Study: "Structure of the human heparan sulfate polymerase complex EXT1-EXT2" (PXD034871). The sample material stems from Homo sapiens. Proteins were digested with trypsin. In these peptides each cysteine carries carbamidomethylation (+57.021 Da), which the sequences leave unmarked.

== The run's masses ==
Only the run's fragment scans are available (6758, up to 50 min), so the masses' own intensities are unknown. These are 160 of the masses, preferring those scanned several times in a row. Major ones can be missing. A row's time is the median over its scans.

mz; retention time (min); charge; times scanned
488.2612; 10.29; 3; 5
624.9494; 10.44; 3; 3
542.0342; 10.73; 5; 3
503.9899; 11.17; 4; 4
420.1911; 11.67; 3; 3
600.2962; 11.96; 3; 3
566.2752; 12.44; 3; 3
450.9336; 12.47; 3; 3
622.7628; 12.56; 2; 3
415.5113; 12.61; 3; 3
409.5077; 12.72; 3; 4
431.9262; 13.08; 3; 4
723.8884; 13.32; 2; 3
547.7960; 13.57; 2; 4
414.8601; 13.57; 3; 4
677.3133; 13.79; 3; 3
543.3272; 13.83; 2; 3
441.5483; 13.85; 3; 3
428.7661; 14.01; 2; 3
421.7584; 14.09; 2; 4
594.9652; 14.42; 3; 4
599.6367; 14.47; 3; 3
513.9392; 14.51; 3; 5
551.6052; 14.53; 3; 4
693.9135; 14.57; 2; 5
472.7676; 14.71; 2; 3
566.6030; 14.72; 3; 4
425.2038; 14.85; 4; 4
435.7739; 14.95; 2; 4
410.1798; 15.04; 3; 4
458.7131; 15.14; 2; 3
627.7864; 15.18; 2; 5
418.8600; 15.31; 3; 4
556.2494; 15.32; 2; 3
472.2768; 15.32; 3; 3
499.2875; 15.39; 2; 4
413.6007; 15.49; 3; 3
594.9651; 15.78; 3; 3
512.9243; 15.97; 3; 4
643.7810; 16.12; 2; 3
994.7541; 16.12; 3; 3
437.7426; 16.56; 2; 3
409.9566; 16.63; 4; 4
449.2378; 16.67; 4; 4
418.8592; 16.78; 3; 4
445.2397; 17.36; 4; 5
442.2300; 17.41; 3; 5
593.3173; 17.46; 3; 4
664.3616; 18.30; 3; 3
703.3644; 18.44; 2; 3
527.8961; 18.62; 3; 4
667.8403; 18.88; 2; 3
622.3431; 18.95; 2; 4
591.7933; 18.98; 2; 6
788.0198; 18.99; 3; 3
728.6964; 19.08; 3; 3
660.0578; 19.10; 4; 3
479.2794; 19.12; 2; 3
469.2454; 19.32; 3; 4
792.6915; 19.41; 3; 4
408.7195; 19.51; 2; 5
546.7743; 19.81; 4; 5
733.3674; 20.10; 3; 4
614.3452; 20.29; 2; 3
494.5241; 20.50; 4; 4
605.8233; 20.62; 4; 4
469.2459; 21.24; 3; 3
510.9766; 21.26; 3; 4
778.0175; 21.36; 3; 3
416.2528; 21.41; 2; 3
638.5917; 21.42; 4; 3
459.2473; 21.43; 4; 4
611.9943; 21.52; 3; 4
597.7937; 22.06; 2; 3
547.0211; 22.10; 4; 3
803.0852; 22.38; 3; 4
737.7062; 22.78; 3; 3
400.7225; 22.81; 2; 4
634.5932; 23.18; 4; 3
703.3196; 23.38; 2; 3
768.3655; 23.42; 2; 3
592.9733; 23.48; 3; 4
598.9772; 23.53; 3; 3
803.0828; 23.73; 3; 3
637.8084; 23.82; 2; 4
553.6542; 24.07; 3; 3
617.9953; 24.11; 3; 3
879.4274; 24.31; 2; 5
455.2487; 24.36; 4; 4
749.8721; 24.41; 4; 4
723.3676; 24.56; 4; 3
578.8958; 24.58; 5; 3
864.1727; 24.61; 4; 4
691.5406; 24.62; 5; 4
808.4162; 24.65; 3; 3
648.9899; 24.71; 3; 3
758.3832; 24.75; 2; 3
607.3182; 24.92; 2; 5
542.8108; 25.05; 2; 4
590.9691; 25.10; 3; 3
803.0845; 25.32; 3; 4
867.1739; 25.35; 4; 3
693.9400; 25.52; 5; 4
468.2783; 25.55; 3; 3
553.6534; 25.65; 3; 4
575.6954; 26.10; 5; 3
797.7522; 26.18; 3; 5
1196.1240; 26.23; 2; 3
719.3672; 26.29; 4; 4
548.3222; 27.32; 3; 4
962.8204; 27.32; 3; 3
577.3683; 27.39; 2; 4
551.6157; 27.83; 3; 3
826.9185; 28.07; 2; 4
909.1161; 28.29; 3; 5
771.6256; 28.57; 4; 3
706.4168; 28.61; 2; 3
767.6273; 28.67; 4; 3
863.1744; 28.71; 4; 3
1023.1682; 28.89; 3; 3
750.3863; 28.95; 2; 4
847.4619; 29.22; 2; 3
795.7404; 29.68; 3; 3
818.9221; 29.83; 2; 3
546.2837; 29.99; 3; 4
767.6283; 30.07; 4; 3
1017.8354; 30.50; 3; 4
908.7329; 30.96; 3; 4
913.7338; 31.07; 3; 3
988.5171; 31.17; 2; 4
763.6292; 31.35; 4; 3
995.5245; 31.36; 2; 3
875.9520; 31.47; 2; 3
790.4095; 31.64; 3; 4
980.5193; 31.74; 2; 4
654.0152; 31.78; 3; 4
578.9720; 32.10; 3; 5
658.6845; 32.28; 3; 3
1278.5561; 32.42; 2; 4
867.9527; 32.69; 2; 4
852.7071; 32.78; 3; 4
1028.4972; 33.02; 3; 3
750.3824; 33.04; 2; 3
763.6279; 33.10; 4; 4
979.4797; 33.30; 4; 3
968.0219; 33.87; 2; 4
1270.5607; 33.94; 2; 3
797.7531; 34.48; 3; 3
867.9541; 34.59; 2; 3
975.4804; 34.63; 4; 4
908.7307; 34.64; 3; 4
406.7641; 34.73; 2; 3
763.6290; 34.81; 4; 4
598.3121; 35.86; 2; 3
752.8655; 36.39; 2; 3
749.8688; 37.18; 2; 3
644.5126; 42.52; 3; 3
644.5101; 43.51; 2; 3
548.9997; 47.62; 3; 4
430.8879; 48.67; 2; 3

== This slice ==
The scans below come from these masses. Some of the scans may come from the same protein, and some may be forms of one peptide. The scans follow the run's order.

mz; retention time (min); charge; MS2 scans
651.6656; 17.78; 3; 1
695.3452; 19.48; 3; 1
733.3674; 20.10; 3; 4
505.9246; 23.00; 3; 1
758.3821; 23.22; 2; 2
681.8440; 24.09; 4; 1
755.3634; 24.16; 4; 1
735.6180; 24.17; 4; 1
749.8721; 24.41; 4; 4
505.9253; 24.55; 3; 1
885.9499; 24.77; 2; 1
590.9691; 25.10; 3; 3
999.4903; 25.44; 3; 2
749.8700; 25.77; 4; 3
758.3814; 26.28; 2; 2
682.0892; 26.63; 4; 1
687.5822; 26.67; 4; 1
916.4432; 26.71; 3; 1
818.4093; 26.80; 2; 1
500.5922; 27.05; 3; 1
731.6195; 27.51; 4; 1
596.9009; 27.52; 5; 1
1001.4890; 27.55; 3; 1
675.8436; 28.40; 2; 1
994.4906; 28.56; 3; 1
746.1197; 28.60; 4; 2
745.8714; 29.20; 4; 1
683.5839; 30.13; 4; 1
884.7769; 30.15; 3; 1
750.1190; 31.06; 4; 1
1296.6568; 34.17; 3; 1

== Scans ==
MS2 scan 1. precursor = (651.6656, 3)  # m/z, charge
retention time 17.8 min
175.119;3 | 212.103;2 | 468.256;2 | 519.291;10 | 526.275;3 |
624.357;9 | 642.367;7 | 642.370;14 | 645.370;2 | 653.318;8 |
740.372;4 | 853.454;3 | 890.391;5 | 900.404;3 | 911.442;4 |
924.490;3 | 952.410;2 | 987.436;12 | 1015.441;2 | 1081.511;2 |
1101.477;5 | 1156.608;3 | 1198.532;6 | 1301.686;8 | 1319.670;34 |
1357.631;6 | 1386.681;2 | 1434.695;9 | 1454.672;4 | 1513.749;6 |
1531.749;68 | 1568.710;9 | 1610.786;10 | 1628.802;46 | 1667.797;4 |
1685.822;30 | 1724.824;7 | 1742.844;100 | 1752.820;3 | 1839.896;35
Peak assignments: [(175.12, "y1"), (642.37, "y5"), (1156.61, "y10"), (1319.67, "y11"), (1434.70, "y12"), (1531.75, "y13"), (1628.80, "y14"), (1685.82, "y15"), (1742.84, "y16"), (1839.90, "y17"), (519.29, "b6"), (526.28, "y4-NH3"), (624.36, "y5-H2O"), (740.37, "y6-NH3"), (853.45, "y7-NH3"), (924.49, "y8-NH3"), (1513.75, "y13-H2O"), (1610.79, "y14-H2O"), (1724.82, "y16-H2O"), (212.10, "internal-PGG"), (468.26, "internal-DVPR")]
Peptide call: LPGGPPDYNTALDVPRDR 0.99
Source protein: Exostosin-2 (EXT2, Q93063)

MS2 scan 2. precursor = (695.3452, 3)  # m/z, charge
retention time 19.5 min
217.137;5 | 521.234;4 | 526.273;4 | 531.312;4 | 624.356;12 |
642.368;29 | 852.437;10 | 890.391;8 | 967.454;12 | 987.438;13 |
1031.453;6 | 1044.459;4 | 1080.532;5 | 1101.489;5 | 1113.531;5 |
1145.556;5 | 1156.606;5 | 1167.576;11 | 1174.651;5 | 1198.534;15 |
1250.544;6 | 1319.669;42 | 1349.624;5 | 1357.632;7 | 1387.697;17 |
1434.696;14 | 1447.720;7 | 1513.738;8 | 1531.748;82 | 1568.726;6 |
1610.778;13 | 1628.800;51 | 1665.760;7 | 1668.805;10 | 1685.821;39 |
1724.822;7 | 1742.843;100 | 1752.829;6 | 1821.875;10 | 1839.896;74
Against scan 1, this peptide measures about 131.04 Da heavier. The peaks in common include that scan's y10, y11, y12, y13, y14, y15, y16 and y17.
Peak assignments: [(642.37, "y5"), (1156.61, "y10"), (1319.67, "y11"), (1434.70, "y12"), (1531.75, "y13"), (1628.80, "y14"), (1685.82, "y15"), (1742.84, "y16"), (1839.90, "y17"), (526.27, "y4-NH3"), (624.36, "y5-H2O"), (1513.74, "y13-H2O"), (1610.78, "y14-H2O"), (1668.81, "y15-NH3"), (1724.82, "y16-H2O"), (1821.88, "y17-H2O"), (217.14, "a2"), (521.23, "internal-PGGPPD")]
Peptide call: MLPGGPPDYNTALDVPRDR 0.99
Source protein: Exostosin-2 (EXT2, Q93063)

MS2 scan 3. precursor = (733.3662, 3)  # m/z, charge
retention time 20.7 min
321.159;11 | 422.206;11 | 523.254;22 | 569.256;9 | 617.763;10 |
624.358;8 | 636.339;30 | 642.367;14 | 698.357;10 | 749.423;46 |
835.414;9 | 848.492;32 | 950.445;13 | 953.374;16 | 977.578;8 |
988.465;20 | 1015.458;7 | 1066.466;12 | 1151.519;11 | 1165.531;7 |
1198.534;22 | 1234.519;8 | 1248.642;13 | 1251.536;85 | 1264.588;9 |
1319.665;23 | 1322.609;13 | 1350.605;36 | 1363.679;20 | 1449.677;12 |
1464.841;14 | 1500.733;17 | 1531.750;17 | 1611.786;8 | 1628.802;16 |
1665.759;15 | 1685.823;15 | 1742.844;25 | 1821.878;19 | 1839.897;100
Against scan 2, the neutral mass is about 114.06 Da heavier. The peaks in common include scan 2's y5, y11, y13, y14, y15, y16 and y17.
Peak assignments: [(642.37, "y5"), (1319.67, "y11"), (1531.75, "y13"), (1628.80, "y14"), (1685.82, "y15"), (1742.84, "y16"), (1839.90, "y17"), (624.36, "y5-H2O"), (1611.79, "y14-NH3"), (1821.88, "y17-H2O")]
Peptide call: NMLPGGPPDYNTALDVPRDR 0.75
Source protein: Exostosin-2 (EXT2, Q93063), if the peptide is right

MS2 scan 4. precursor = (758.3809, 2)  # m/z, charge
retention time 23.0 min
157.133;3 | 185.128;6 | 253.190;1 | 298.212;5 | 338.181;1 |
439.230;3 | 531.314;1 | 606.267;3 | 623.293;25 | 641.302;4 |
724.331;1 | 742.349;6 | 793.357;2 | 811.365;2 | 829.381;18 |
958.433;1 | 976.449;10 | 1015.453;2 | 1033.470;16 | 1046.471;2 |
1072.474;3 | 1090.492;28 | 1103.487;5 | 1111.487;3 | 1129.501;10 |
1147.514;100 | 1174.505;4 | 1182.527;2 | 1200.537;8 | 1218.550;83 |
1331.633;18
Peak assignments: [(338.18, "y2"), (439.23, "y3"), (641.30, "y4"), (742.35, "y5"), (829.38, "y6"), (976.45, "y7"), (1033.47, "y8"), (1090.49, "y9"), (1147.51, "y10"), (1218.55, "y11"), (1331.63, "y12"), (185.13, "b2"), (298.21, "b3"), (623.29, "y4-H2O"), (811.37, "y6-H2O"), (958.43, "y7-H2O"), (1015.45, "y8-H2O"), (1072.47, "y9-H2O"), (1129.50, "y10-H2O"), (1200.54, "y11-H2O"), (157.13, "a2")]
Peptide call: ALLAGGGFSTW[+15.9949]TYR 0.90
Source protein: Exostosin-2 (EXT2, Q93063)

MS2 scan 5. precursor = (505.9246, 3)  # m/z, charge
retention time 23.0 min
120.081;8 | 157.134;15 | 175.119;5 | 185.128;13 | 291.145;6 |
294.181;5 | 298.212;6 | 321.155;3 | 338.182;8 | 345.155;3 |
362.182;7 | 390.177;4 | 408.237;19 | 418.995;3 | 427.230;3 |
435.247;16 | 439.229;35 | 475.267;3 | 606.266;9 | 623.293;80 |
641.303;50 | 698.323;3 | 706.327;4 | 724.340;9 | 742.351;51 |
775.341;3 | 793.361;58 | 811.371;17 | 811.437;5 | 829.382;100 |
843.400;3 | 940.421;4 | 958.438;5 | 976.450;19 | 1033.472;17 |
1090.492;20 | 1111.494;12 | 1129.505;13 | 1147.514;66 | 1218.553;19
Same neutral mass as scan 4, at another charge and at about the same time. Recurring here: that scan's y4, y5, y6, y7, y8, y9, y10 and y11.
Peak assignments: [(175.12, "y1"), (338.18, "y2"), (439.23, "y3"), (641.30, "y4"), (321.16, "y4++"), (742.35, "y5"), (829.38, "y6"), (976.45, "y7"), (1033.47, "y8"), (1090.49, "y9"), (1147.51, "y10"), (1218.55, "y11"), (185.13, "b2"), (298.21, "b3"), (623.29, "y4-H2O"), (724.34, "y5-H2O"), (811.37, "y6-H2O"), (958.44, "y7-H2O"), (1129.51, "y10-H2O"), (157.13, "a2"), (120.08, "F immonium")]
Peptide call: ALLAGGGFSTW[+15.9949]TYR 0.90
Source protein: Exostosin-2 (EXT2, Q93063)

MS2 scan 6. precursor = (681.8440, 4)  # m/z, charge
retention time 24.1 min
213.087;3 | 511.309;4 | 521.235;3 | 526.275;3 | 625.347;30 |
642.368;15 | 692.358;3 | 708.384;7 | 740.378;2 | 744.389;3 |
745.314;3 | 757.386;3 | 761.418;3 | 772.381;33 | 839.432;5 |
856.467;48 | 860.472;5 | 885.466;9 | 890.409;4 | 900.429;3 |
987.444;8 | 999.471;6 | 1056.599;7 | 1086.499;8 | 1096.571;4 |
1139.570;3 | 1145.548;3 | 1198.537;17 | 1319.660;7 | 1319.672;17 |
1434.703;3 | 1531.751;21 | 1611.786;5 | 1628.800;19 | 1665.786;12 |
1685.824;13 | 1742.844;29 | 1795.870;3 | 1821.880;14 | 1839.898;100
Compared with scan 2, this peptide measures about 640.33 Da heavier. Shared peaks include that scan's y5, y11, y12, y13, y14, y15, y16 and y17.
Peak assignments: [(642.37, "y5"), (1319.67, "y11"), (1434.70, "y12"), (1531.75, "y13"), (1628.80, "y14"), (1685.82, "y15"), (1742.84, "y16"), (1839.90, "y17"), (625.35, "b5"), (772.38, "b6"), (885.47, "b7"), (1096.57, "b10"), (526.28, "y4-NH3"), (1139.57, "y10-NH3"), (1611.79, "y14-NH3"), (1821.88, "y17-H2O"), (708.38, "b6-CH4SO"), (1665.79, "b15-NH3"), (744.39, "a6"), (213.09, "internal-PD"), (521.24, "internal-PGGPPD")]
Peptide call: HLLFNM[+15.9949]LPGGPPDYNTALDVPRDR 0.98
Source protein: Exostosin-2 (EXT2, Q93063)

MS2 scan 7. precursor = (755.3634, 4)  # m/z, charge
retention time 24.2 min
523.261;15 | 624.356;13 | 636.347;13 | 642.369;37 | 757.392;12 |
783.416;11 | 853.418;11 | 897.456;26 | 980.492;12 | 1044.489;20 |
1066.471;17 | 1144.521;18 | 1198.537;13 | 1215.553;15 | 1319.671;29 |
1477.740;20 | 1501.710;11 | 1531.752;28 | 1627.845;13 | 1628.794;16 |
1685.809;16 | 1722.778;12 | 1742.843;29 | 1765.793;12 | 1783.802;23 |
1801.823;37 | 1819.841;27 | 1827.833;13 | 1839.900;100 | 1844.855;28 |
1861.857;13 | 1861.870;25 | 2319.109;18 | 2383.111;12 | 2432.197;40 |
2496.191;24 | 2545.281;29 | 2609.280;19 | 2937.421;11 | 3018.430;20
Peak assignments: none
Peptide call: unknown

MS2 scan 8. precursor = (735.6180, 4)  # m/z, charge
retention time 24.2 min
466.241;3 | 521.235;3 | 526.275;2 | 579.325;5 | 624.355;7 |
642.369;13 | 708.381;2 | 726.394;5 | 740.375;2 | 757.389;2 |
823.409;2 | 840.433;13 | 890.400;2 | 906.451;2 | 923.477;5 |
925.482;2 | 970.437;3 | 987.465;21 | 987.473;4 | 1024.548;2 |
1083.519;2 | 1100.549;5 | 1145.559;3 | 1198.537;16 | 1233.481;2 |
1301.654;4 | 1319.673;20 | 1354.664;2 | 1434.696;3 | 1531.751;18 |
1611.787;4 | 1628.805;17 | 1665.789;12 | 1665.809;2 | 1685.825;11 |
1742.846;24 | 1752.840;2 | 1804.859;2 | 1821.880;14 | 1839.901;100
Relative to scan 6, this peptide measures about 215.10 Da heavier. Recurring here: that scan's y5, y11, y12, y13, y14, y15, y16 and y17. Shifted by that mass: scan 6's b5 to 840.43 (b7 here), b6 to 987.47 (b8 here), b7 to 1100.55 (b9 here).
Peak assignments: [(642.37, "y5"), (757.39, "y6"), (1319.67, "y11"), (1434.70, "y12"), (1531.75, "y13"), (1628.81, "y14"), (1685.83, "y15"), (1742.85, "y16"), (1839.90, "y17"), (466.24, "b4"), (579.33, "b5"), (726.39, "b6"), (840.43, "b7"), (987.47, "b8"), (1100.55, "b9"), (526.28, "y4-NH3"), (624.36, "y5-H2O"), (740.38, "y6-NH3"), (1024.55, "y9-H2O"), (1301.65, "y11-H2O"), (1611.79, "y14-NH3"), (1821.88, "y17-H2O"), (708.38, "b6-H2O"), (823.41, "b7-NH3"), (923.48, "b8-CH4SO"), (970.44, "b8-NH3"), (521.24, "internal-PGGPPD")]
Peptide call: TNHLLFNM[+15.9949]LPGGPPDYNTALDVPRDR 0.99
Source protein: Exostosin-2 (EXT2, Q93063)

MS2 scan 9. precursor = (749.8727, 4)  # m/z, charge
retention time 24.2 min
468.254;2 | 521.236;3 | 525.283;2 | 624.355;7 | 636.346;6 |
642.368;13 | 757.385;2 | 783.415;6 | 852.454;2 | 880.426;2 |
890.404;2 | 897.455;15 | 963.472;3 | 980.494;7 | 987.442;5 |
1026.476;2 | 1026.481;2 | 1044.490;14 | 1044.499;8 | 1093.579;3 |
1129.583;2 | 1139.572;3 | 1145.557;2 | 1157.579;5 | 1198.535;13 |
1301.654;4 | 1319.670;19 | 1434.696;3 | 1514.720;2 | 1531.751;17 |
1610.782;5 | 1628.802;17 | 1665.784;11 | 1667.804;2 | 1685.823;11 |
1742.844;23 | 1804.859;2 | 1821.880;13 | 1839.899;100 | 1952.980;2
Against scan 8, this peptide measures about 57.02 Da heavier. The peaks in common include that scan's y5, y11, y12, y13, y14, y15, y16 and y17. Shifted by that mass: that scan's b5 to 636.35 (b6 here), b6 to 783.42 (b7 here), b7 to 897.46 (b8 here), b8 to 1044.49 (b9 here), b9 to 1157.58 (b10 here).
Peak assignments: [(642.37, "y5"), (1319.67, "y11"), (1434.70, "y12"), (1531.75, "y13"), (1628.80, "y14"), (1685.82, "y15"), (1742.84, "y16"), (1839.90, "y17"), (1952.98, "y18"), (980.49, "y26+++"), (636.35, "b6"), (783.42, "b7"), (897.46, "b8"), (1044.49, "b9"), (1157.58, "b10"), (624.36, "y5-H2O"), (1301.65, "y11-H2O"), (1514.72, "y13-NH3"), (1610.78, "y14-H2O"), (1667.80, "y15-H2O"), (1821.88, "y17-H2O"), (880.43, "b8-NH3"), (1026.48, "b9-H2O"), (1093.58, "b10-CH4SO"), (1139.57, "b10-H2O"), (1129.58, "a10"), (468.25, "internal-DVPR"), (521.24, "internal-PGGPPD")]
Peptide call: GTNHLLFNM[+15.9949]LPGGPPDYNTALDVPRDR 0.99
Source protein: Exostosin-2 (EXT2, Q93063)

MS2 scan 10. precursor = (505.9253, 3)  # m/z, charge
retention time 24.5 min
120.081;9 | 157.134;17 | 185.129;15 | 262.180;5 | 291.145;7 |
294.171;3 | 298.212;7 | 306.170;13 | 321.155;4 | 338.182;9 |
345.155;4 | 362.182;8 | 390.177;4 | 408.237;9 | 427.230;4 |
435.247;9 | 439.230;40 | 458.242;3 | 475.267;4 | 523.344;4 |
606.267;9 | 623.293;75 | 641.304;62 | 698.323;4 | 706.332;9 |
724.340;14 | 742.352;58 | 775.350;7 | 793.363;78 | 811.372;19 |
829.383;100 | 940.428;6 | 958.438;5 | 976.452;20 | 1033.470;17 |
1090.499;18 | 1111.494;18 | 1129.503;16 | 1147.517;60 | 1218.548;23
The same precursor as scan 5, but 2 min later. The peaks in common include that scan's y4++, y5, y6, y7, y8, y9, y10 and y11.
Peak assignments: [(338.18, "y2"), (439.23, "y3"), (641.30, "y4"), (321.16, "y4++"), (742.35, "y5"), (829.38, "y6"), (976.45, "y7"), (1033.47, "y8"), (1090.50, "y9"), (1147.52, "y10"), (1218.55, "y11"), (185.13, "b2"), (298.21, "b3"), (623.29, "y4-H2O"), (724.34, "y5-H2O"), (811.37, "y6-H2O"), (958.44, "y7-H2O"), (1129.50, "y10-H2O"), (157.13, "a2"), (120.08, "F immonium")]
Peptide call: ALLAGGGFSTW[+15.9949]TYR 0.90
Source protein: Exostosin-2 (EXT2, Q93063)

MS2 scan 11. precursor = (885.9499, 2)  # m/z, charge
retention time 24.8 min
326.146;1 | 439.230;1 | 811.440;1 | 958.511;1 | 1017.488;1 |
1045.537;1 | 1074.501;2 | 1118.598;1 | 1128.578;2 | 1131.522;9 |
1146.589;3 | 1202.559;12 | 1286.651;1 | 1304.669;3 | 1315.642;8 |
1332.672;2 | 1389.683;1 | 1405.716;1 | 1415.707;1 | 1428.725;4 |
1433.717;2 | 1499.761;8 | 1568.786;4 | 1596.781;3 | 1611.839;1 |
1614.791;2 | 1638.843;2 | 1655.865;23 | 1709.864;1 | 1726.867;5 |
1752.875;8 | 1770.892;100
Peak assignments: [(439.23, "y3"), (1017.49, "y8"), (1074.50, "y9"), (1131.52, "y10"), (1202.56, "y11"), (1315.64, "y12"), (1428.73, "y13"), (1499.76, "y14"), (1655.87, "y15"), (811.44, "b9"), (958.51, "b10"), (1045.54, "b11"), (1146.59, "b12"), (1332.67, "b13"), (1433.72, "b14"), (1596.78, "b15"), (1638.84, "y15-NH3"), (326.15, "b3-NH3"), (1128.58, "b12-H2O"), (1415.71, "b14-H2O"), (1118.60, "a12"), (1304.67, "a13"), (1405.72, "a14"), (1568.79, "a15"), (1770.89, "p")]
Peptide call: DRALLAGGGFSTWTYR 0.99
Source protein: Exostosin-2 (EXT2, Q93063)

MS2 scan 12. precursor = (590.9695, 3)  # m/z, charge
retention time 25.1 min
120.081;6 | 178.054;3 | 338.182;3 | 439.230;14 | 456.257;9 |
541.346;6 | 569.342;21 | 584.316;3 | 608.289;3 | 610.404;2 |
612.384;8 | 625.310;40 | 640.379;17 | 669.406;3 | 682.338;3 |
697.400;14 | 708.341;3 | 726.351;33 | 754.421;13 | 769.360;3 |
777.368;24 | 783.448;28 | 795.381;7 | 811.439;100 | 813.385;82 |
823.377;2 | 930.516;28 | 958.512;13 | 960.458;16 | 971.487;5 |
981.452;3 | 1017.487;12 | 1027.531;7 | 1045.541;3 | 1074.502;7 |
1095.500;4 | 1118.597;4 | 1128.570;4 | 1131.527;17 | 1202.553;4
The same neutral mass as scan 11, at another charge and at about the same time. Shared peaks include scan 11's b9, b10, b11, y3, y8, y9, y10 and y11.
Peak assignments: [(338.18, "y2"), (439.23, "y3"), (625.31, "y4"), (726.35, "y5"), (813.39, "y6"), (960.46, "y7"), (1017.49, "y8"), (1074.50, "y9"), (1131.53, "y10"), (1202.55, "y11"), (456.26, "b4"), (569.34, "b5"), (640.38, "b6"), (697.40, "b7"), (754.42, "b8"), (811.44, "b9"), (958.51, "b10"), (1045.54, "b11"), (608.29, "y4-NH3"), (708.34, "y5-H2O"), (795.38, "y6-H2O"), (1027.53, "b11-H2O"), (541.35, "a5"), (612.38, "a6"), (669.41, "a7"), (783.45, "a9"), (930.52, "a10"), (120.08, "F immonium")]
Peptide call: DRALLAGGGFSTWTYR 0.99
Source protein: Exostosin-2 (EXT2, Q93063)

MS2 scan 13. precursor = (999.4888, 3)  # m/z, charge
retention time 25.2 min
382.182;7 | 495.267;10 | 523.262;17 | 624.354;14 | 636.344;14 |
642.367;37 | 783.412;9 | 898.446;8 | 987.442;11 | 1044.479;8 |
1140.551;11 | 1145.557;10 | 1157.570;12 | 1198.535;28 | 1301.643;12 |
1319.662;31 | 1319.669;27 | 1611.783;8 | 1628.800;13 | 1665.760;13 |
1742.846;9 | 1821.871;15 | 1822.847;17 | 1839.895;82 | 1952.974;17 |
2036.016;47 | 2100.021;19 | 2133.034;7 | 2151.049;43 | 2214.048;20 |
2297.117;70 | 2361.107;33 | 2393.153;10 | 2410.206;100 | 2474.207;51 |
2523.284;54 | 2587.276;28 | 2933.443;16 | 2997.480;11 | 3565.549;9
Same neutral mass as scan 9, in a different charge state. Shared peaks include scan 9's b9, b10, y5, y11, y14, y16, y17 and y18.
Peak assignments: [(642.37, "y5"), (1319.67, "y11"), (1628.80, "y14"), (1742.85, "y16"), (1839.90, "y17"), (1952.97, "y18"), (2100.02, "y19"), (2214.05, "y20"), (2361.11, "y21"), (2474.21, "y22"), (2587.28, "y23"), (523.26, "b5"), (636.34, "b6"), (783.41, "b7"), (1044.48, "b9"), (1157.57, "b10"), (624.35, "y5-H2O"), (1301.64, "y11-H2O"), (1611.78, "y14-NH3"), (1821.87, "y17-H2O"), (2036.02, "y19-CH4SO"), (2297.12, "y21-CH4SO"), (2410.21, "y22-CH4SO"), (2523.28, "y23-CH4SO"), (1140.55, "b10-NH3"), (1822.85, "b17-H2O"), (495.27, "a5")]
Peptide call: GTNHLLFNM[+15.9949]LPGGPPDYNTALDVPRDR 0.90
Source protein: Exostosin-2 (EXT2, Q93063)

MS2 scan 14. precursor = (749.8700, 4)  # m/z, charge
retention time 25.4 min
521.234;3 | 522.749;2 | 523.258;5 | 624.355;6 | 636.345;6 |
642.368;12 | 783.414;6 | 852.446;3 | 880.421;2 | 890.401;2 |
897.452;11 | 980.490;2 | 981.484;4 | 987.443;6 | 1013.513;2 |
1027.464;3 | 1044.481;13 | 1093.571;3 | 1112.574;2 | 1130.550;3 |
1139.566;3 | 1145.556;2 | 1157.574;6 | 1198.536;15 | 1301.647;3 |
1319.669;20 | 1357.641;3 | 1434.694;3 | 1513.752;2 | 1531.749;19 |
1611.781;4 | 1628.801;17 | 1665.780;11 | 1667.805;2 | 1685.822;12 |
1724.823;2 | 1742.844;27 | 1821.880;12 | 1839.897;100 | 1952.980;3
The same neutral mass as scan 13, in a different charge state and at about the same time. The peaks in common include that scan's b7, b10, y5, y11, y14, y16, y17 and y18.
Peak assignments: [(642.37, "y5"), (1319.67, "y11"), (1434.69, "y12"), (1531.75, "y13"), (1628.80, "y14"), (1685.82, "y15"), (1742.84, "y16"), (1839.90, "y17"), (1952.98, "y18"), (980.49, "y26+++"), (523.26, "b5"), (636.35, "b6"), (783.41, "b7"), (897.45, "b8"), (522.75, "b9++"), (1157.57, "b10"), (624.36, "y5-H2O"), (1301.65, "y11-H2O"), (1611.78, "y14-NH3"), (1667.81, "y15-H2O"), (1724.82, "y16-H2O"), (1821.88, "y17-H2O"), (1027.46, "b9-NH3"), (1093.57, "b10-CH4SO"), (1139.57, "b10-H2O"), (521.23, "internal-PGGPPD")]
Peptide call: GTNHLLFNM[+15.9949]LPGGPPDYNTALDVPRDR 0.99
Source protein: Exostosin-2 (EXT2, Q93063)

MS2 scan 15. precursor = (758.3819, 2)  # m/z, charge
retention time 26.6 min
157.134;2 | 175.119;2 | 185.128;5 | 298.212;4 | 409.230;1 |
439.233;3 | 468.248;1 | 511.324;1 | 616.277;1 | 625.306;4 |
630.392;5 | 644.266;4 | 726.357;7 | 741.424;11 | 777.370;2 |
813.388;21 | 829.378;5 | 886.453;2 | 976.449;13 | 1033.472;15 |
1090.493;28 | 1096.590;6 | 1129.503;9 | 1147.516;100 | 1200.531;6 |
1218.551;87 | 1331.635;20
Peak assignments: none
Peptide call: no peptide assigned

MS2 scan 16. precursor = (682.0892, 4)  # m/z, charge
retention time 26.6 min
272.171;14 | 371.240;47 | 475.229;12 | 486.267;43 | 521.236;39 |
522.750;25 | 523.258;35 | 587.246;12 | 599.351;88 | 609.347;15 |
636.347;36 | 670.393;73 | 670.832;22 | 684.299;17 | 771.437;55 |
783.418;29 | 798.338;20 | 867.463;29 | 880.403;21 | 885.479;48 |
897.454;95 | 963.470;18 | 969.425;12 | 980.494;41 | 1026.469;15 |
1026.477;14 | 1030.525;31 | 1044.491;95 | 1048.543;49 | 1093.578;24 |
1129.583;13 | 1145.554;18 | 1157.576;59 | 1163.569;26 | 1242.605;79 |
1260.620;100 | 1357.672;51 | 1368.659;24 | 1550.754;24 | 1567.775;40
Compared with scan 13, the neutral mass is about 271.12 Da lighter. The peaks in common include that scan's b5, b6, b7, b9 and b10. Moved by the same mass: scan 13's y5 to 371.24 (y3 here), y11 to 1048.54 (y9 here), y14 to 1357.67 (y12 here).
Peak assignments: [(272.17, "y2"), (371.24, "y3"), (486.27, "y4"), (599.35, "y5"), (670.39, "y6"), (771.44, "y7"), (885.48, "y8"), (1048.54, "y9"), (1163.57, "y10"), (1260.62, "y11"), (1357.67, "y12"), (523.26, "b5"), (636.35, "b6"), (783.42, "b7"), (897.45, "b8"), (1044.49, "b9"), (522.75, "b9++"), (1157.58, "b10"), (867.46, "y8-H2O"), (1030.53, "y9-H2O"), (1145.55, "y10-H2O"), (1242.61, "y11-H2O"), (670.83, "y12-NH3++"), (1550.75, "y15-H2O"), (980.49, "b9-CH4SO"), (1026.48, "b9-H2O"), (1093.58, "b10-CH4SO"), (1129.58, "a10"), (521.24, "internal-PGGPPD"), (587.25, "internal-PPDYN")]
Peptide call: GTNHLLFNM[+15.9949]LPGGPPDYNTALDVPR 0.99
Source protein: Exostosin-2 (EXT2, Q93063)

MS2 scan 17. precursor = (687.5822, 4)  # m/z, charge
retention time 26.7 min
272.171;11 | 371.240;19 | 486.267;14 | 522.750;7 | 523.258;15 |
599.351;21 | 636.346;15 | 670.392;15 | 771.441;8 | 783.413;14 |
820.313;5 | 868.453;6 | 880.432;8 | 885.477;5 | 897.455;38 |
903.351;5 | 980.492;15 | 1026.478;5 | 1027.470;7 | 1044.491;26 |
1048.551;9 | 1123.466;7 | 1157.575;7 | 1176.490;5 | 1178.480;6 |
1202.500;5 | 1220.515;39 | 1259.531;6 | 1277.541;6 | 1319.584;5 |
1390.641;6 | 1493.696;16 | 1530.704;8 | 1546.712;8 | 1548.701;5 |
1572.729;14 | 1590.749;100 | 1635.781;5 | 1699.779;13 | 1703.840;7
Against scan 16, the neutral mass is about 21.97 Da heavier. The peaks in common include that scan's b10, y2, y3, y4, y5, y6, y7 and y8.
Peak assignments: [(272.17, "y2"), (371.24, "y3"), (486.27, "y4"), (599.35, "y5"), (670.39, "y6"), (771.44, "y7"), (885.48, "y8"), (1493.70, "y14"), (1590.75, "y15"), (1703.84, "y16"), (523.26, "b5"), (636.35, "b6"), (783.41, "b7"), (897.46, "b8"), (1044.49, "b9"), (522.75, "b9++"), (1157.58, "b10"), (1699.78, "b16"), (868.45, "y8-NH3"), (1572.73, "y15-H2O"), (880.43, "b8-NH3"), (980.49, "b9-CH4SO"), (1026.48, "b9-H2O"), (1027.47, "b9-NH3"), (1635.78, "b16-CH4SO")]
Peptide call: GTNHLLFNM[+15.9949]LPGGPPDYNTALDVPR with a sodium ion in place of a proton (+21.982 Da) (unlocalised) 0.90
Source protein: Exostosin-2 (EXT2, Q93063)

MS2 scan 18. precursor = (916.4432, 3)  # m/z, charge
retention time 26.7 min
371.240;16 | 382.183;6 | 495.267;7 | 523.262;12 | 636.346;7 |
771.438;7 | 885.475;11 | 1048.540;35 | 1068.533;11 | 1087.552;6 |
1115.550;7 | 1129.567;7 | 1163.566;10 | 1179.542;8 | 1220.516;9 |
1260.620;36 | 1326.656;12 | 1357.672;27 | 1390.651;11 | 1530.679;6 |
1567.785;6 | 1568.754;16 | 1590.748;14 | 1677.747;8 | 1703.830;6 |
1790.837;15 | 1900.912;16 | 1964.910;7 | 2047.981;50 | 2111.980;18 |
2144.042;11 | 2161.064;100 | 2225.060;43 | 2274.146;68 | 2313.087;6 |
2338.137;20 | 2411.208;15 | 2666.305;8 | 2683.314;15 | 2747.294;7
Same neutral mass and time as scan 17, whose b5, b6, y3, y7, y8, y15 and y16 recur. So this is probably the same peptide, though this scan can't settle it alone.
Peak assignments: none
Peptide call: not identified

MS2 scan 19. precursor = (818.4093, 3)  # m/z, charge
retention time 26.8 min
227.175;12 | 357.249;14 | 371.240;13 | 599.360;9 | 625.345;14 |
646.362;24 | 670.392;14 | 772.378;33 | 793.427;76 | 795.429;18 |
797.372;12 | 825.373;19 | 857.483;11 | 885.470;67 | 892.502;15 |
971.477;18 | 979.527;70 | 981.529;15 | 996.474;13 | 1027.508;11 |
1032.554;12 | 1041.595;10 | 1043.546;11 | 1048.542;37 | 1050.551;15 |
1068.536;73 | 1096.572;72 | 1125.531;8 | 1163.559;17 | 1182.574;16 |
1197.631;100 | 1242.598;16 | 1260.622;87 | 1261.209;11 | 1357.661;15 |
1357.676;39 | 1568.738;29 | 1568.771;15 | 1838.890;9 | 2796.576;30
Against scan 6, this peptide measures about 271.14 Da lighter. Shared peaks include that scan's b5, b6, b7 and b10. Moved by the same mass: scan 6's y11 to 1048.54 (y9 here), y12 to 1163.56 (y10 here), y13 to 1260.62 (y11 here), y14 to 1357.68 (y12 here).
Peak assignments: [(371.24, "y3"), (599.36, "y5"), (670.39, "y6"), (1048.54, "y9"), (1163.56, "y10"), (1260.62, "y11"), (1357.68, "y12"), (625.35, "b5"), (772.38, "b6"), (885.47, "b7"), (1096.57, "b10"), (1568.77, "b14"), (1242.60, "y11-H2O")]
Peptide call: HLLFNM[+15.9949]LPGGPPDYNTALDVPR 0.90
Source protein: Exostosin-2 (EXT2, Q93063)

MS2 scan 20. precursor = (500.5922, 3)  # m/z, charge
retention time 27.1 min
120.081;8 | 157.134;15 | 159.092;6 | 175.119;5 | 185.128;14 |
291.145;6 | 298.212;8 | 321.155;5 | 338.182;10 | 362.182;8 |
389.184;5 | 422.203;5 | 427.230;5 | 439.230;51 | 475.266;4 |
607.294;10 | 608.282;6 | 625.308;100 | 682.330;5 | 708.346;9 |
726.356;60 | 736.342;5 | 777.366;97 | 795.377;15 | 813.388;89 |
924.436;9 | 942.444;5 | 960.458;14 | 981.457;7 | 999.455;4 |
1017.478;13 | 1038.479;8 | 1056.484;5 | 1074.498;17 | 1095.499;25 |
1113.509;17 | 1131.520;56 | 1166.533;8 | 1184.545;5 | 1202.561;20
Against scan 4, the neutral mass is about 15.99 Da lighter. Recurring here: scan 4's b2, b3, y2 and y3. Moved by the same mass: that scan's y4 to 625.31, y5 to 726.36, y6 to 813.39, y7 to 960.46, y8 to 1017.48.
Peak assignments: [(175.12, "y1"), (338.18, "y2"), (439.23, "y3"), (625.31, "y4"), (726.36, "y5"), (813.39, "y6"), (960.46, "y7"), (1017.48, "y8"), (1074.50, "y9"), (1131.52, "y10"), (1202.56, "y11"), (185.13, "b2"), (298.21, "b3"), (321.16, "y2-NH3"), (422.20, "y3-NH3"), (607.29, "y4-H2O"), (608.28, "y4-NH3"), (708.35, "y5-H2O"), (795.38, "y6-H2O"), (942.44, "y7-H2O"), (1056.48, "y9-H2O"), (1113.51, "y10-H2O"), (1184.55, "y11-H2O"), (157.13, "a2"), (389.18, "internal-TWT"), (120.08, "F immonium"), (159.09, "W immonium")]
Peptide call: ALLAGGGFSTWTYR 0.99
Source protein: Exostosin-2 (EXT2, Q93063)

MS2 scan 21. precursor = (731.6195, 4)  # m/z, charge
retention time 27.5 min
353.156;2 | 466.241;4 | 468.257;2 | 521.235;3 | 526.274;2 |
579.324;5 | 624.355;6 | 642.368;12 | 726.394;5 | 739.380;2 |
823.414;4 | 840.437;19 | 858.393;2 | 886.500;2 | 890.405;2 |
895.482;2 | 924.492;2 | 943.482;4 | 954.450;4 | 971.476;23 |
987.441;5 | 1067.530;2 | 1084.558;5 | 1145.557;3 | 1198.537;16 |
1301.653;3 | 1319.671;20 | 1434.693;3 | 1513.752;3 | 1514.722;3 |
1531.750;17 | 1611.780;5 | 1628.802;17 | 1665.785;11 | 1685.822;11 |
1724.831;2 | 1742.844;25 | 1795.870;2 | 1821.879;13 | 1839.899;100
Against scan 8, the neutral mass is about 15.99 Da lighter. Shared peaks include scan 8's y5, y11, y12, y13, y14, y15, y16 and y17. Shifted by that mass: that scan's b8 to 971.48, b9 to 1084.56.
Peak assignments: [(642.37, "y5"), (1319.67, "y11"), (1434.69, "y12"), (1531.75, "y13"), (1628.80, "y14"), (1685.82, "y15"), (1742.84, "y16"), (1839.90, "y17"), (353.16, "b3"), (466.24, "b4"), (579.32, "b5"), (726.39, "b6"), (840.44, "b7"), (971.48, "b8"), (1084.56, "b9"), (526.27, "y4-NH3"), (624.36, "y5-H2O"), (739.38, "y6-H2O"), (924.49, "y8-NH3"), (1301.65, "y11-H2O"), (1513.75, "y13-H2O"), (1514.72, "y13-NH3"), (1611.78, "y14-NH3"), (1724.83, "y16-H2O"), (1821.88, "y17-H2O"), (823.41, "b7-NH3"), (954.45, "b8-NH3"), (1067.53, "b9-NH3"), (943.48, "a8"), (468.26, "internal-DVPR"), (521.24, "internal-PGGPPD")]
Peptide call: TNHLLFNMLPGGPPDYNTALDVPRDR 0.99
Source protein: Exostosin-2 (EXT2, Q93063)

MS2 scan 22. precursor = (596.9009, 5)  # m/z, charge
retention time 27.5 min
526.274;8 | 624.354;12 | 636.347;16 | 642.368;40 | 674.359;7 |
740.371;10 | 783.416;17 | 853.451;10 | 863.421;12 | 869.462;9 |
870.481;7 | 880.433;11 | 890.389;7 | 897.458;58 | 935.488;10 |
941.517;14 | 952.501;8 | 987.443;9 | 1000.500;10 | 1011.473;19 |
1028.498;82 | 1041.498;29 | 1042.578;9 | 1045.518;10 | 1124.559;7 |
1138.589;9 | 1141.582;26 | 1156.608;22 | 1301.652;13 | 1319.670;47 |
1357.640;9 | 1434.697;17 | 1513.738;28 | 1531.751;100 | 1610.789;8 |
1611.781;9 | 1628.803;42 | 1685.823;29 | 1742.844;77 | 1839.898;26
Relative to scan 13, the neutral mass is about 15.98 Da lighter. Shared peaks include that scan's b6, b7, y5, y11, y14, y16 and y17. Shifted by that mass: scan 13's b9 to 1028.50, b10 to 1141.58.
Peak assignments: [(642.37, "y5"), (870.48, "y7"), (941.52, "y8"), (1156.61, "y10"), (1319.67, "y11"), (1434.70, "y12"), (1531.75, "y13"), (1628.80, "y14"), (1685.82, "y15"), (1742.84, "y16"), (1839.90, "y17"), (636.35, "b6"), (783.42, "b7"), (897.46, "b8"), (1028.50, "b9"), (1141.58, "b10"), (526.27, "y4-NH3"), (624.35, "y5-H2O"), (740.37, "y6-NH3"), (853.45, "y7-NH3"), (1138.59, "y10-H2O"), (1301.65, "y11-H2O"), (1513.74, "y13-H2O"), (1610.79, "y14-H2O"), (1611.78, "y14-NH3"), (863.42, "y16-NH3++"), (880.43, "b8-NH3"), (1011.47, "b9-NH3"), (1124.56, "b10-NH3"), (869.46, "a8"), (1000.50, "a9")]
Peptide call: GTNHLLFNMLPGGPPDYNTALDVPRDR 0.99
Source protein: Exostosin-2 (EXT2, Q93063)

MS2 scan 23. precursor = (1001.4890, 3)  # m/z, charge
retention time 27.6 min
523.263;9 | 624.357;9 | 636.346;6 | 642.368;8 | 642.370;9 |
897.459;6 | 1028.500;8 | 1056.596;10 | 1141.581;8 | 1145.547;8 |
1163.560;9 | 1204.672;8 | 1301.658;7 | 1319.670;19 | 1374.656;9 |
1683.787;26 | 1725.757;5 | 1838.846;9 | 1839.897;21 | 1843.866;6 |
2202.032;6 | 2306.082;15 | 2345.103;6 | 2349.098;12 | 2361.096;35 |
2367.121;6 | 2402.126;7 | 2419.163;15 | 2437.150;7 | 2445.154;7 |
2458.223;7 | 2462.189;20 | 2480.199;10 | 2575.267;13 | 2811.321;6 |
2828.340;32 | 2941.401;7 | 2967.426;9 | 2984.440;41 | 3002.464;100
Peak assignments: none
Peptide call: unidentified

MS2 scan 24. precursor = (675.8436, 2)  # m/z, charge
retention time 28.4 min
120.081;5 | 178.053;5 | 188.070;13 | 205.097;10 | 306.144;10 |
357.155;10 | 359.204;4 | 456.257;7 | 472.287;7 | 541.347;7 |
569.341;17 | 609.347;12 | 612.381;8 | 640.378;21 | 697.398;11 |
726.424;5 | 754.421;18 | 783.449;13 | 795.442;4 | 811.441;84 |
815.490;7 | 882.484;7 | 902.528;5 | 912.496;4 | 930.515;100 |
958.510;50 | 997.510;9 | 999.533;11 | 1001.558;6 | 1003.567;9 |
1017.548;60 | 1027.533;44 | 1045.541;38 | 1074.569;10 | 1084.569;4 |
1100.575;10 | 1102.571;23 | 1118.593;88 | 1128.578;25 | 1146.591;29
Relative to scan 11, this peptide measures about 420.21 Da lighter. The peaks in common include that scan's b9, b10, b11 and b12.
Peak assignments: [(205.10, "y1"), (306.14, "y2"), (456.26, "b4"), (569.34, "b5"), (640.38, "b6"), (697.40, "b7"), (754.42, "b8"), (811.44, "b9"), (958.51, "b10"), (1045.54, "b11"), (1146.59, "b12"), (1027.53, "b11-H2O"), (1128.58, "b12-H2O"), (541.35, "a5"), (612.38, "a6"), (726.42, "a8"), (783.45, "a9"), (930.52, "a10"), (1017.55, "a11"), (1118.59, "a12"), (120.08, "F immonium")]
Peptide call: DRALLAGGGFSTW 0.99
Source protein: Exostosin-2 (EXT2, Q93063)

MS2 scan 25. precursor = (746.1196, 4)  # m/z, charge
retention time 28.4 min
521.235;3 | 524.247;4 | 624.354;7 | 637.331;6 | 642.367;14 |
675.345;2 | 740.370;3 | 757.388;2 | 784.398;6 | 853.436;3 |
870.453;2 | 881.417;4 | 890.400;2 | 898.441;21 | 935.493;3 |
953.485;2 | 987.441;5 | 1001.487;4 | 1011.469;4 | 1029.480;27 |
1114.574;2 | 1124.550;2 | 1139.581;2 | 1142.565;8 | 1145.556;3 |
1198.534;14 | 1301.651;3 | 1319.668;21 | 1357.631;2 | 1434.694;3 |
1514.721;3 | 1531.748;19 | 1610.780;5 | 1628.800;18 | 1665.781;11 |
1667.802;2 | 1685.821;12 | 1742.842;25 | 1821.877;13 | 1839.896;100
Against scan 22, the neutral mass is about 0.98 Da heavier. Recurring here: that scan's y5, y11, y12, y13, y14, y15, y16 and y17. Moved by the same mass: scan 22's b6 to 637.33, b7 to 784.40, b8 to 898.44, b9 to 1029.48, b10 to 1142.57.
Peak assignments: [(642.37, "y5"), (757.39, "y6"), (1319.67, "y11"), (1434.69, "y12"), (1531.75, "y13"), (1628.80, "y14"), (1685.82, "y15"), (1742.84, "y16"), (1839.90, "y17"), (524.25, "b5"), (637.33, "b6"), (784.40, "b7"), (898.44, "b8"), (1029.48, "b9"), (1142.57, "b10"), (624.35, "y5-H2O"), (740.37, "y6-NH3"), (1139.58, "y10-NH3"), (1301.65, "y11-H2O"), (1514.72, "y13-NH3"), (1610.78, "y14-H2O"), (1667.80, "y15-H2O"), (1821.88, "y17-H2O"), (881.42, "b8-NH3"), (1011.47, "b9-H2O"), (1124.55, "b10-H2O"), (1001.49, "a9"), (1114.57, "a10"), (521.24, "internal-PGGPPD")]
Peptide call: GTN[+0.9840]HLLFNMLPGGPPDYNTALDVPRDR 0.90
Source protein: Exostosin-2 (EXT2, Q93063)

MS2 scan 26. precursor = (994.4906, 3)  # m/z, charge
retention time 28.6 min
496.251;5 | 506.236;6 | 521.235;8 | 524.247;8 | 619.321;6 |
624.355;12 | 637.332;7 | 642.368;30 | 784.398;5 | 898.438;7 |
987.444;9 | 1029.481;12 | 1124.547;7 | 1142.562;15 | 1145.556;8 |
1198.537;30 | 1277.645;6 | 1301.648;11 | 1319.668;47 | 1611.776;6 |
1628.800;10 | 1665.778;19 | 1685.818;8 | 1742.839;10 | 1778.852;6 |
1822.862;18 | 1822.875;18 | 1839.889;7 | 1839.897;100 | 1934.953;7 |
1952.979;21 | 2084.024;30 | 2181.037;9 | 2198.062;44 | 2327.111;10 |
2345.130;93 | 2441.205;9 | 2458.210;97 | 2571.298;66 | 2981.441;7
Same neutral mass as scan 25, at another charge and at about the same time. Shared peaks include that scan's b9, b10, y5, y11, y14, y15, y16 and y17.
Peak assignments: [(642.37, "y5"), (1319.67, "y11"), (1628.80, "y14"), (1685.82, "y15"), (1742.84, "y16"), (1839.90, "y17"), (1952.98, "y18"), (2084.02, "y19"), (2198.06, "y20"), (2345.13, "y21"), (2458.21, "y22"), (2571.30, "y23"), (524.25, "b5"), (637.33, "b6"), (784.40, "b7"), (898.44, "b8"), (1029.48, "b9"), (1142.56, "b10"), (624.36, "y5-H2O"), (1301.65, "y11-H2O"), (1611.78, "y14-NH3"), (1822.88, "y17-NH3"), (1934.95, "y18-H2O"), (2181.04, "y20-NH3"), (2327.11, "y21-H2O"), (2441.21, "y22-NH3"), (1277.65, "y23-NH3++"), (506.24, "b5-H2O"), (619.32, "b6-H2O"), (1124.55, "b10-H2O"), (496.25, "a5"), (2981.44, "p"), (521.24, "internal-PGGPPD")]
Peptide call: GTN[+0.9840]HLLFNMLPGGPPDYNTALDVPRDR 0.85
Source protein: Exostosin-2 (EXT2, Q93063)

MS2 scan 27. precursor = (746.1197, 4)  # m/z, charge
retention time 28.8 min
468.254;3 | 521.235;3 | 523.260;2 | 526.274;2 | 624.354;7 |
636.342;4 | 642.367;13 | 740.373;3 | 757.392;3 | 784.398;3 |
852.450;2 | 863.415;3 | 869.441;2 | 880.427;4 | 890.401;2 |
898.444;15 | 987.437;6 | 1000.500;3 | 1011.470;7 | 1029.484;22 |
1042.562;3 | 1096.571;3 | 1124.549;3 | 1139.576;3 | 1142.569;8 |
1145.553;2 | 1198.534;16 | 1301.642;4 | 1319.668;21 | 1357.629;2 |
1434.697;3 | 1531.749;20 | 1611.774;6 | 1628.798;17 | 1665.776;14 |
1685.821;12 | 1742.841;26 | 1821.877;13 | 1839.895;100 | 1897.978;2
The same neutral mass as scan 26, at another charge and at about the same time. A modification may sit on another residue here, which would move the fragments between the two sites. The peaks in common include that scan's b9, b10, y5, y11, y14, y15, y16 and y17.
Peak assignments: [(642.37, "y5"), (757.39, "y6"), (1042.56, "y9"), (1319.67, "y11"), (1434.70, "y12"), (1531.75, "y13"), (1628.80, "y14"), (1685.82, "y15"), (1742.84, "y16"), (1839.90, "y17"), (523.26, "b5"), (636.34, "b6"), (898.44, "b8"), (1029.48, "b9"), (1142.57, "b10"), (526.27, "y4-NH3"), (624.35, "y5-H2O"), (740.37, "y6-NH3"), (1139.58, "y10-NH3"), (1611.77, "y14-NH3"), (863.42, "y16-NH3++"), (1821.88, "y17-H2O"), (880.43, "b8-H2O"), (1011.47, "b9-H2O"), (1124.55, "b10-H2O"), (468.25, "internal-DVPR"), (521.24, "internal-PGGPPD")]
Peptide call: GTNHLLFN[+0.9840]MLPGGPPDYNTALDVPRDR 0.90
Source protein: Exostosin-2 (EXT2, Q93063)

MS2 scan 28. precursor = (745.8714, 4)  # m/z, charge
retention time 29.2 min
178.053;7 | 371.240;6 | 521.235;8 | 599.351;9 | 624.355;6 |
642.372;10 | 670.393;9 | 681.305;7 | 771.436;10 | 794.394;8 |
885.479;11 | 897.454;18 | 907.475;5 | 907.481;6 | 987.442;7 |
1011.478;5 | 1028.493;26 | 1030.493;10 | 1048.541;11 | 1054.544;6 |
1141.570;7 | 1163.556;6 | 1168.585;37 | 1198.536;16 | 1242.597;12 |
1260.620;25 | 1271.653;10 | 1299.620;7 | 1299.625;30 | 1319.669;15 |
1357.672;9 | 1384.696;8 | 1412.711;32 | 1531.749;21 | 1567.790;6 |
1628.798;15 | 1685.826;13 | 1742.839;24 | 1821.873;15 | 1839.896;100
Same neutral mass as scan 22, in a different charge state, but 2 min later. The peaks in common include scan 22's b10, y5, y11, y13, y14, y15, y16 and y17.
Peak assignments: [(642.37, "y5"), (1319.67, "y11"), (1531.75, "y13"), (1628.80, "y14"), (1685.83, "y15"), (1742.84, "y16"), (1839.90, "y17"), (897.45, "b8"), (1028.49, "b9"), (1141.57, "b10"), (624.36, "y5-H2O"), (1821.87, "y17-H2O"), (1011.48, "b9-NH3"), (521.24, "internal-PGGPPD")]
Peptide call: GTNHLLFNMLPGGPPDYNTALDVPRDR 0.90
Source protein: Exostosin-2 (EXT2, Q93063)

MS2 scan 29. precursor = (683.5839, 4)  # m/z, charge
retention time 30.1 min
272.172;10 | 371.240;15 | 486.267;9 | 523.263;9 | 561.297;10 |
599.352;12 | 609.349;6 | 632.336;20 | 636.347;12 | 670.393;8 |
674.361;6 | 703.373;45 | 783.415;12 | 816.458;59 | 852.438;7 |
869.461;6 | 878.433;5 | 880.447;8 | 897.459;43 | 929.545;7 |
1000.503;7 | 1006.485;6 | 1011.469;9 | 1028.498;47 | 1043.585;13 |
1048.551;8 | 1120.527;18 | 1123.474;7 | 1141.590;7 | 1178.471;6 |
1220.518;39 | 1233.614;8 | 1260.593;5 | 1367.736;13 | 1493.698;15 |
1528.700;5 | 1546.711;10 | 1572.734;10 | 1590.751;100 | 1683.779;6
Compared with scan 17, the neutral mass is about 15.99 Da lighter. Recurring here: scan 17's b8, y2, y3, y4, y5, y6, y14 and y15. Moved by the same mass: that scan's b9 to 1028.50, b10 to 1141.59, b16 to 1683.78.
Peak assignments: [(272.17, "y2"), (371.24, "y3"), (486.27, "y4"), (599.35, "y5"), (670.39, "y6"), (1048.55, "y9"), (1493.70, "y14"), (1590.75, "y15"), (523.26, "b5"), (636.35, "b6"), (783.42, "b7"), (897.46, "b8"), (1028.50, "b9"), (1141.59, "b10"), (1683.78, "b16"), (1572.73, "y15-H2O"), (1011.47, "b9-NH3"), (869.46, "a8"), (1000.50, "a9")]
Peptide call: GTNHLLFNMLPGGPPDYNTALDVPR, carrying a sodium ion in place of a proton (+21.982 Da) at an undetermined site 0.90
Source protein: Exostosin-2 (EXT2, Q93063)

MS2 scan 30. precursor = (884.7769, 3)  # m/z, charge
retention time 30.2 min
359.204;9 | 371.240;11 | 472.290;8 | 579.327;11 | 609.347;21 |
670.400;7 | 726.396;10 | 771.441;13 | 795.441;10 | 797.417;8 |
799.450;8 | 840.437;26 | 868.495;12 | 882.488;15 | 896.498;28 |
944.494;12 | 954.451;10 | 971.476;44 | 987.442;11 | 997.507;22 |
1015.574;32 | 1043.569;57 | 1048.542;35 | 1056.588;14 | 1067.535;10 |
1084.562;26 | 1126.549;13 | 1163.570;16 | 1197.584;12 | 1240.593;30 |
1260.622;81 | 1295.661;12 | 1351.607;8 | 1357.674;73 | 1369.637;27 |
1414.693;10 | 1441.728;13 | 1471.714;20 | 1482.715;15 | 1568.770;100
Compared with scan 21, the neutral mass is about 271.14 Da lighter. The peaks in common include scan 21's b5, b6, b7, b8 and b9. Shifted by that mass: scan 21's y11 to 1048.54 (y9 here), y12 to 1163.57 (y10 here), y13 to 1260.62 (y11 here), y14 to 1357.67 (y12 here), y15 to 1414.69 (y13 here).
Peak assignments: [(371.24, "y3"), (771.44, "y7"), (1048.54, "y9"), (1163.57, "y10"), (1260.62, "y11"), (1357.67, "y12"), (1414.69, "y13"), (1471.71, "y14"), (1568.77, "y15"), (579.33, "b5"), (726.40, "b6"), (840.44, "b7"), (971.48, "b8"), (1084.56, "b9"), (1295.66, "b12"), (954.45, "b8-NH3"), (1067.54, "b9-NH3")]
Peptide call: TNHLLFNMLPGGPPDYNTALDVPR 0.99
Source protein: Exostosin-2 (EXT2, Q93063)

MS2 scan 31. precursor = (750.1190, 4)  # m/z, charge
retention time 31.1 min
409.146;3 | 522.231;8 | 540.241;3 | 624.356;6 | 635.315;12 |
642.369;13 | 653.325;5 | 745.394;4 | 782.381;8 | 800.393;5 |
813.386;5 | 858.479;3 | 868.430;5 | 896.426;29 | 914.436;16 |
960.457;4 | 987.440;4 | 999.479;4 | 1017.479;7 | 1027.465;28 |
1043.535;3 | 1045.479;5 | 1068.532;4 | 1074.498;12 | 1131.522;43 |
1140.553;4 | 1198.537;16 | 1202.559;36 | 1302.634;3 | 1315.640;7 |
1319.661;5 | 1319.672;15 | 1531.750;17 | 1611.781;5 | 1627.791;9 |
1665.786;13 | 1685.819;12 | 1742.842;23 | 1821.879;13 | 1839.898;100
Compared with scan 9, the neutral mass is about 0.99 Da heavier. Recurring here: scan 9's y5, y11, y13, y15, y16 and y17. Shifted by that mass: scan 9's b9 to 1045.48.
Peak assignments: [(642.37, "y5"), (1319.67, "y11"), (1531.75, "y13"), (1685.82, "y15"), (1742.84, "y16"), (1839.90, "y17"), (914.44, "b8"), (1045.48, "b9"), (782.38, "b15++"), (624.36, "y5-H2O"), (1302.63, "y11-NH3"), (1611.78, "y14-NH3"), (1821.88, "y17-H2O"), (409.15, "b4-NH3"), (522.23, "b5-NH3"), (635.32, "b6-NH3"), (896.43, "b8-H2O"), (1027.47, "b9-H2O"), (1140.55, "b10-H2O"), (1017.48, "a9")]
Peptide call: GTNH[+15.9949]LLFN[+0.9840]MLPGGPPDYNTALDVPRDR 0.90
Source protein: Exostosin-2 (EXT2, Q93063)

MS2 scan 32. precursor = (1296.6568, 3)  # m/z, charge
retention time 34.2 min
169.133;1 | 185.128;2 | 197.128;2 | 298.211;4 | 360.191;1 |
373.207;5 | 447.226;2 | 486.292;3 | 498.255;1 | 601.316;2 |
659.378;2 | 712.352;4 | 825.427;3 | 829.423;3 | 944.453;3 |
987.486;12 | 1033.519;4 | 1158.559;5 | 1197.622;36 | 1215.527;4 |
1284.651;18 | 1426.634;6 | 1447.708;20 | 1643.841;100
Peak assignments: [(373.21, "y3"), (486.29, "y4"), (601.32, "y5"), (829.42, "y7"), (987.49, "y9"), (1197.62, "y11"), (1284.65, "y12"), (1447.71, "y13"), (1643.84, "y15"), (185.13, "b2"), (298.21, "b3"), (169.13, "internal-PV-CO"), (197.13, "internal-PV"), (360.19, "internal-PVY"), (498.26, "internal-PLSAE")]
Peptide call: ALLAGGGFSTWTYRQGYDVSIPVYSPLSAEVDLPEK selected as M+1 0.90
Source protein: Exostosin-2 (EXT2, Q93063)

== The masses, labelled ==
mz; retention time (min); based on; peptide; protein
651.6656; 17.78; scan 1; LPGGPPDYNTALDVPRDR; EXT2
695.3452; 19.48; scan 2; MLPGGPPDYNTALDVPRDR; EXT2
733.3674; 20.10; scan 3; NMLPGGPPDYNTALDVPRDR (uncertain); EXT2, if the peptide is right
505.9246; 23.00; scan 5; ALLAGGGFSTW[+15.9949]TYR; EXT2
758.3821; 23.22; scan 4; ALLAGGGFSTW[+15.9949]TYR; EXT2
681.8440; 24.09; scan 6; HLLFNM[+15.9949]LPGGPPDYNTALDVPRDR; EXT2
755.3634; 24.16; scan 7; not assigned; -
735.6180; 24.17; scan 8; TNHLLFNM[+15.9949]LPGGPPDYNTALDVPRDR; EXT2
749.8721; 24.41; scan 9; GTNHLLFNM[+15.9949]LPGGPPDYNTALDVPRDR; EXT2
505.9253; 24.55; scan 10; ALLAGGGFSTW[+15.9949]TYR; EXT2
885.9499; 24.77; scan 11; DRALLAGGGFSTWTYR; EXT2
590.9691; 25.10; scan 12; DRALLAGGGFSTWTYR; EXT2
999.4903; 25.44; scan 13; GTNHLLFNM[+15.9949]LPGGPPDYNTALDVPRDR; EXT2
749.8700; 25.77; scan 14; GTNHLLFNM[+15.9949]LPGGPPDYNTALDVPRDR; EXT2
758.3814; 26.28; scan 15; not assigned; -
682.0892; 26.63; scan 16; GTNHLLFNM[+15.9949]LPGGPPDYNTALDVPR; EXT2
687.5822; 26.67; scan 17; GTNHLLFNM[+15.9949]LPGGPPDYNTALDVPR with a sodium ion in place of a proton (+21.982 Da) (unlocalised); EXT2
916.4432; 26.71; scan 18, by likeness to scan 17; GTNHLLFNM[+15.9949]LPGGPPDYNTALDVPR + a sodium ion in place of a proton (+21.982 Da) (site open); EXT2
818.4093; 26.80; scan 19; HLLFNM[+15.9949]LPGGPPDYNTALDVPR; EXT2
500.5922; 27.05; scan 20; ALLAGGGFSTWTYR; EXT2
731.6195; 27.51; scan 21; TNHLLFNMLPGGPPDYNTALDVPRDR; EXT2
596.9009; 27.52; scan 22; GTNHLLFNMLPGGPPDYNTALDVPRDR; EXT2
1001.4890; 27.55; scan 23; not assigned; -
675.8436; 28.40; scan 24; DRALLAGGGFSTW; EXT2
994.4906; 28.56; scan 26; GTN[+0.9840]HLLFNMLPGGPPDYNTALDVPRDR; EXT2
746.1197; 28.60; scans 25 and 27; GTN[+0.9840]HLLFNMLPGGPPDYNTALDVPRDR; EXT2
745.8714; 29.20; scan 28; GTNHLLFNMLPGGPPDYNTALDVPRDR; EXT2
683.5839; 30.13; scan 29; GTNHLLFNMLPGGPPDYNTALDVPR, carrying a sodium ion in place of a proton (+21.982 Da) at an undetermined site; EXT2
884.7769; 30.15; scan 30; TNHLLFNMLPGGPPDYNTALDVPR; EXT2
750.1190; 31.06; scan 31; GTNH[+15.9949]LLFN[+0.9840]MLPGGPPDYNTALDVPRDR; EXT2
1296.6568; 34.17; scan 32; ALLAGGGFSTWTYRQGYDVSIPVYSPLSAEVDLPEK selected as M+1; EXT2

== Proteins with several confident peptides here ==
- Scans 1, 2, 4, 5, 6, 8, 9, 10, 11, 12, 13, 14, 16, 17, 19, 20, 21, 22, 24, 25, 26, 27, 28, 29, 30, 31 and 32: 12 peptides of Exostosin-2 (EXT2, Q93063). These scans cover residues 183-245 of its 718 residues. Scan 3 may belong here too.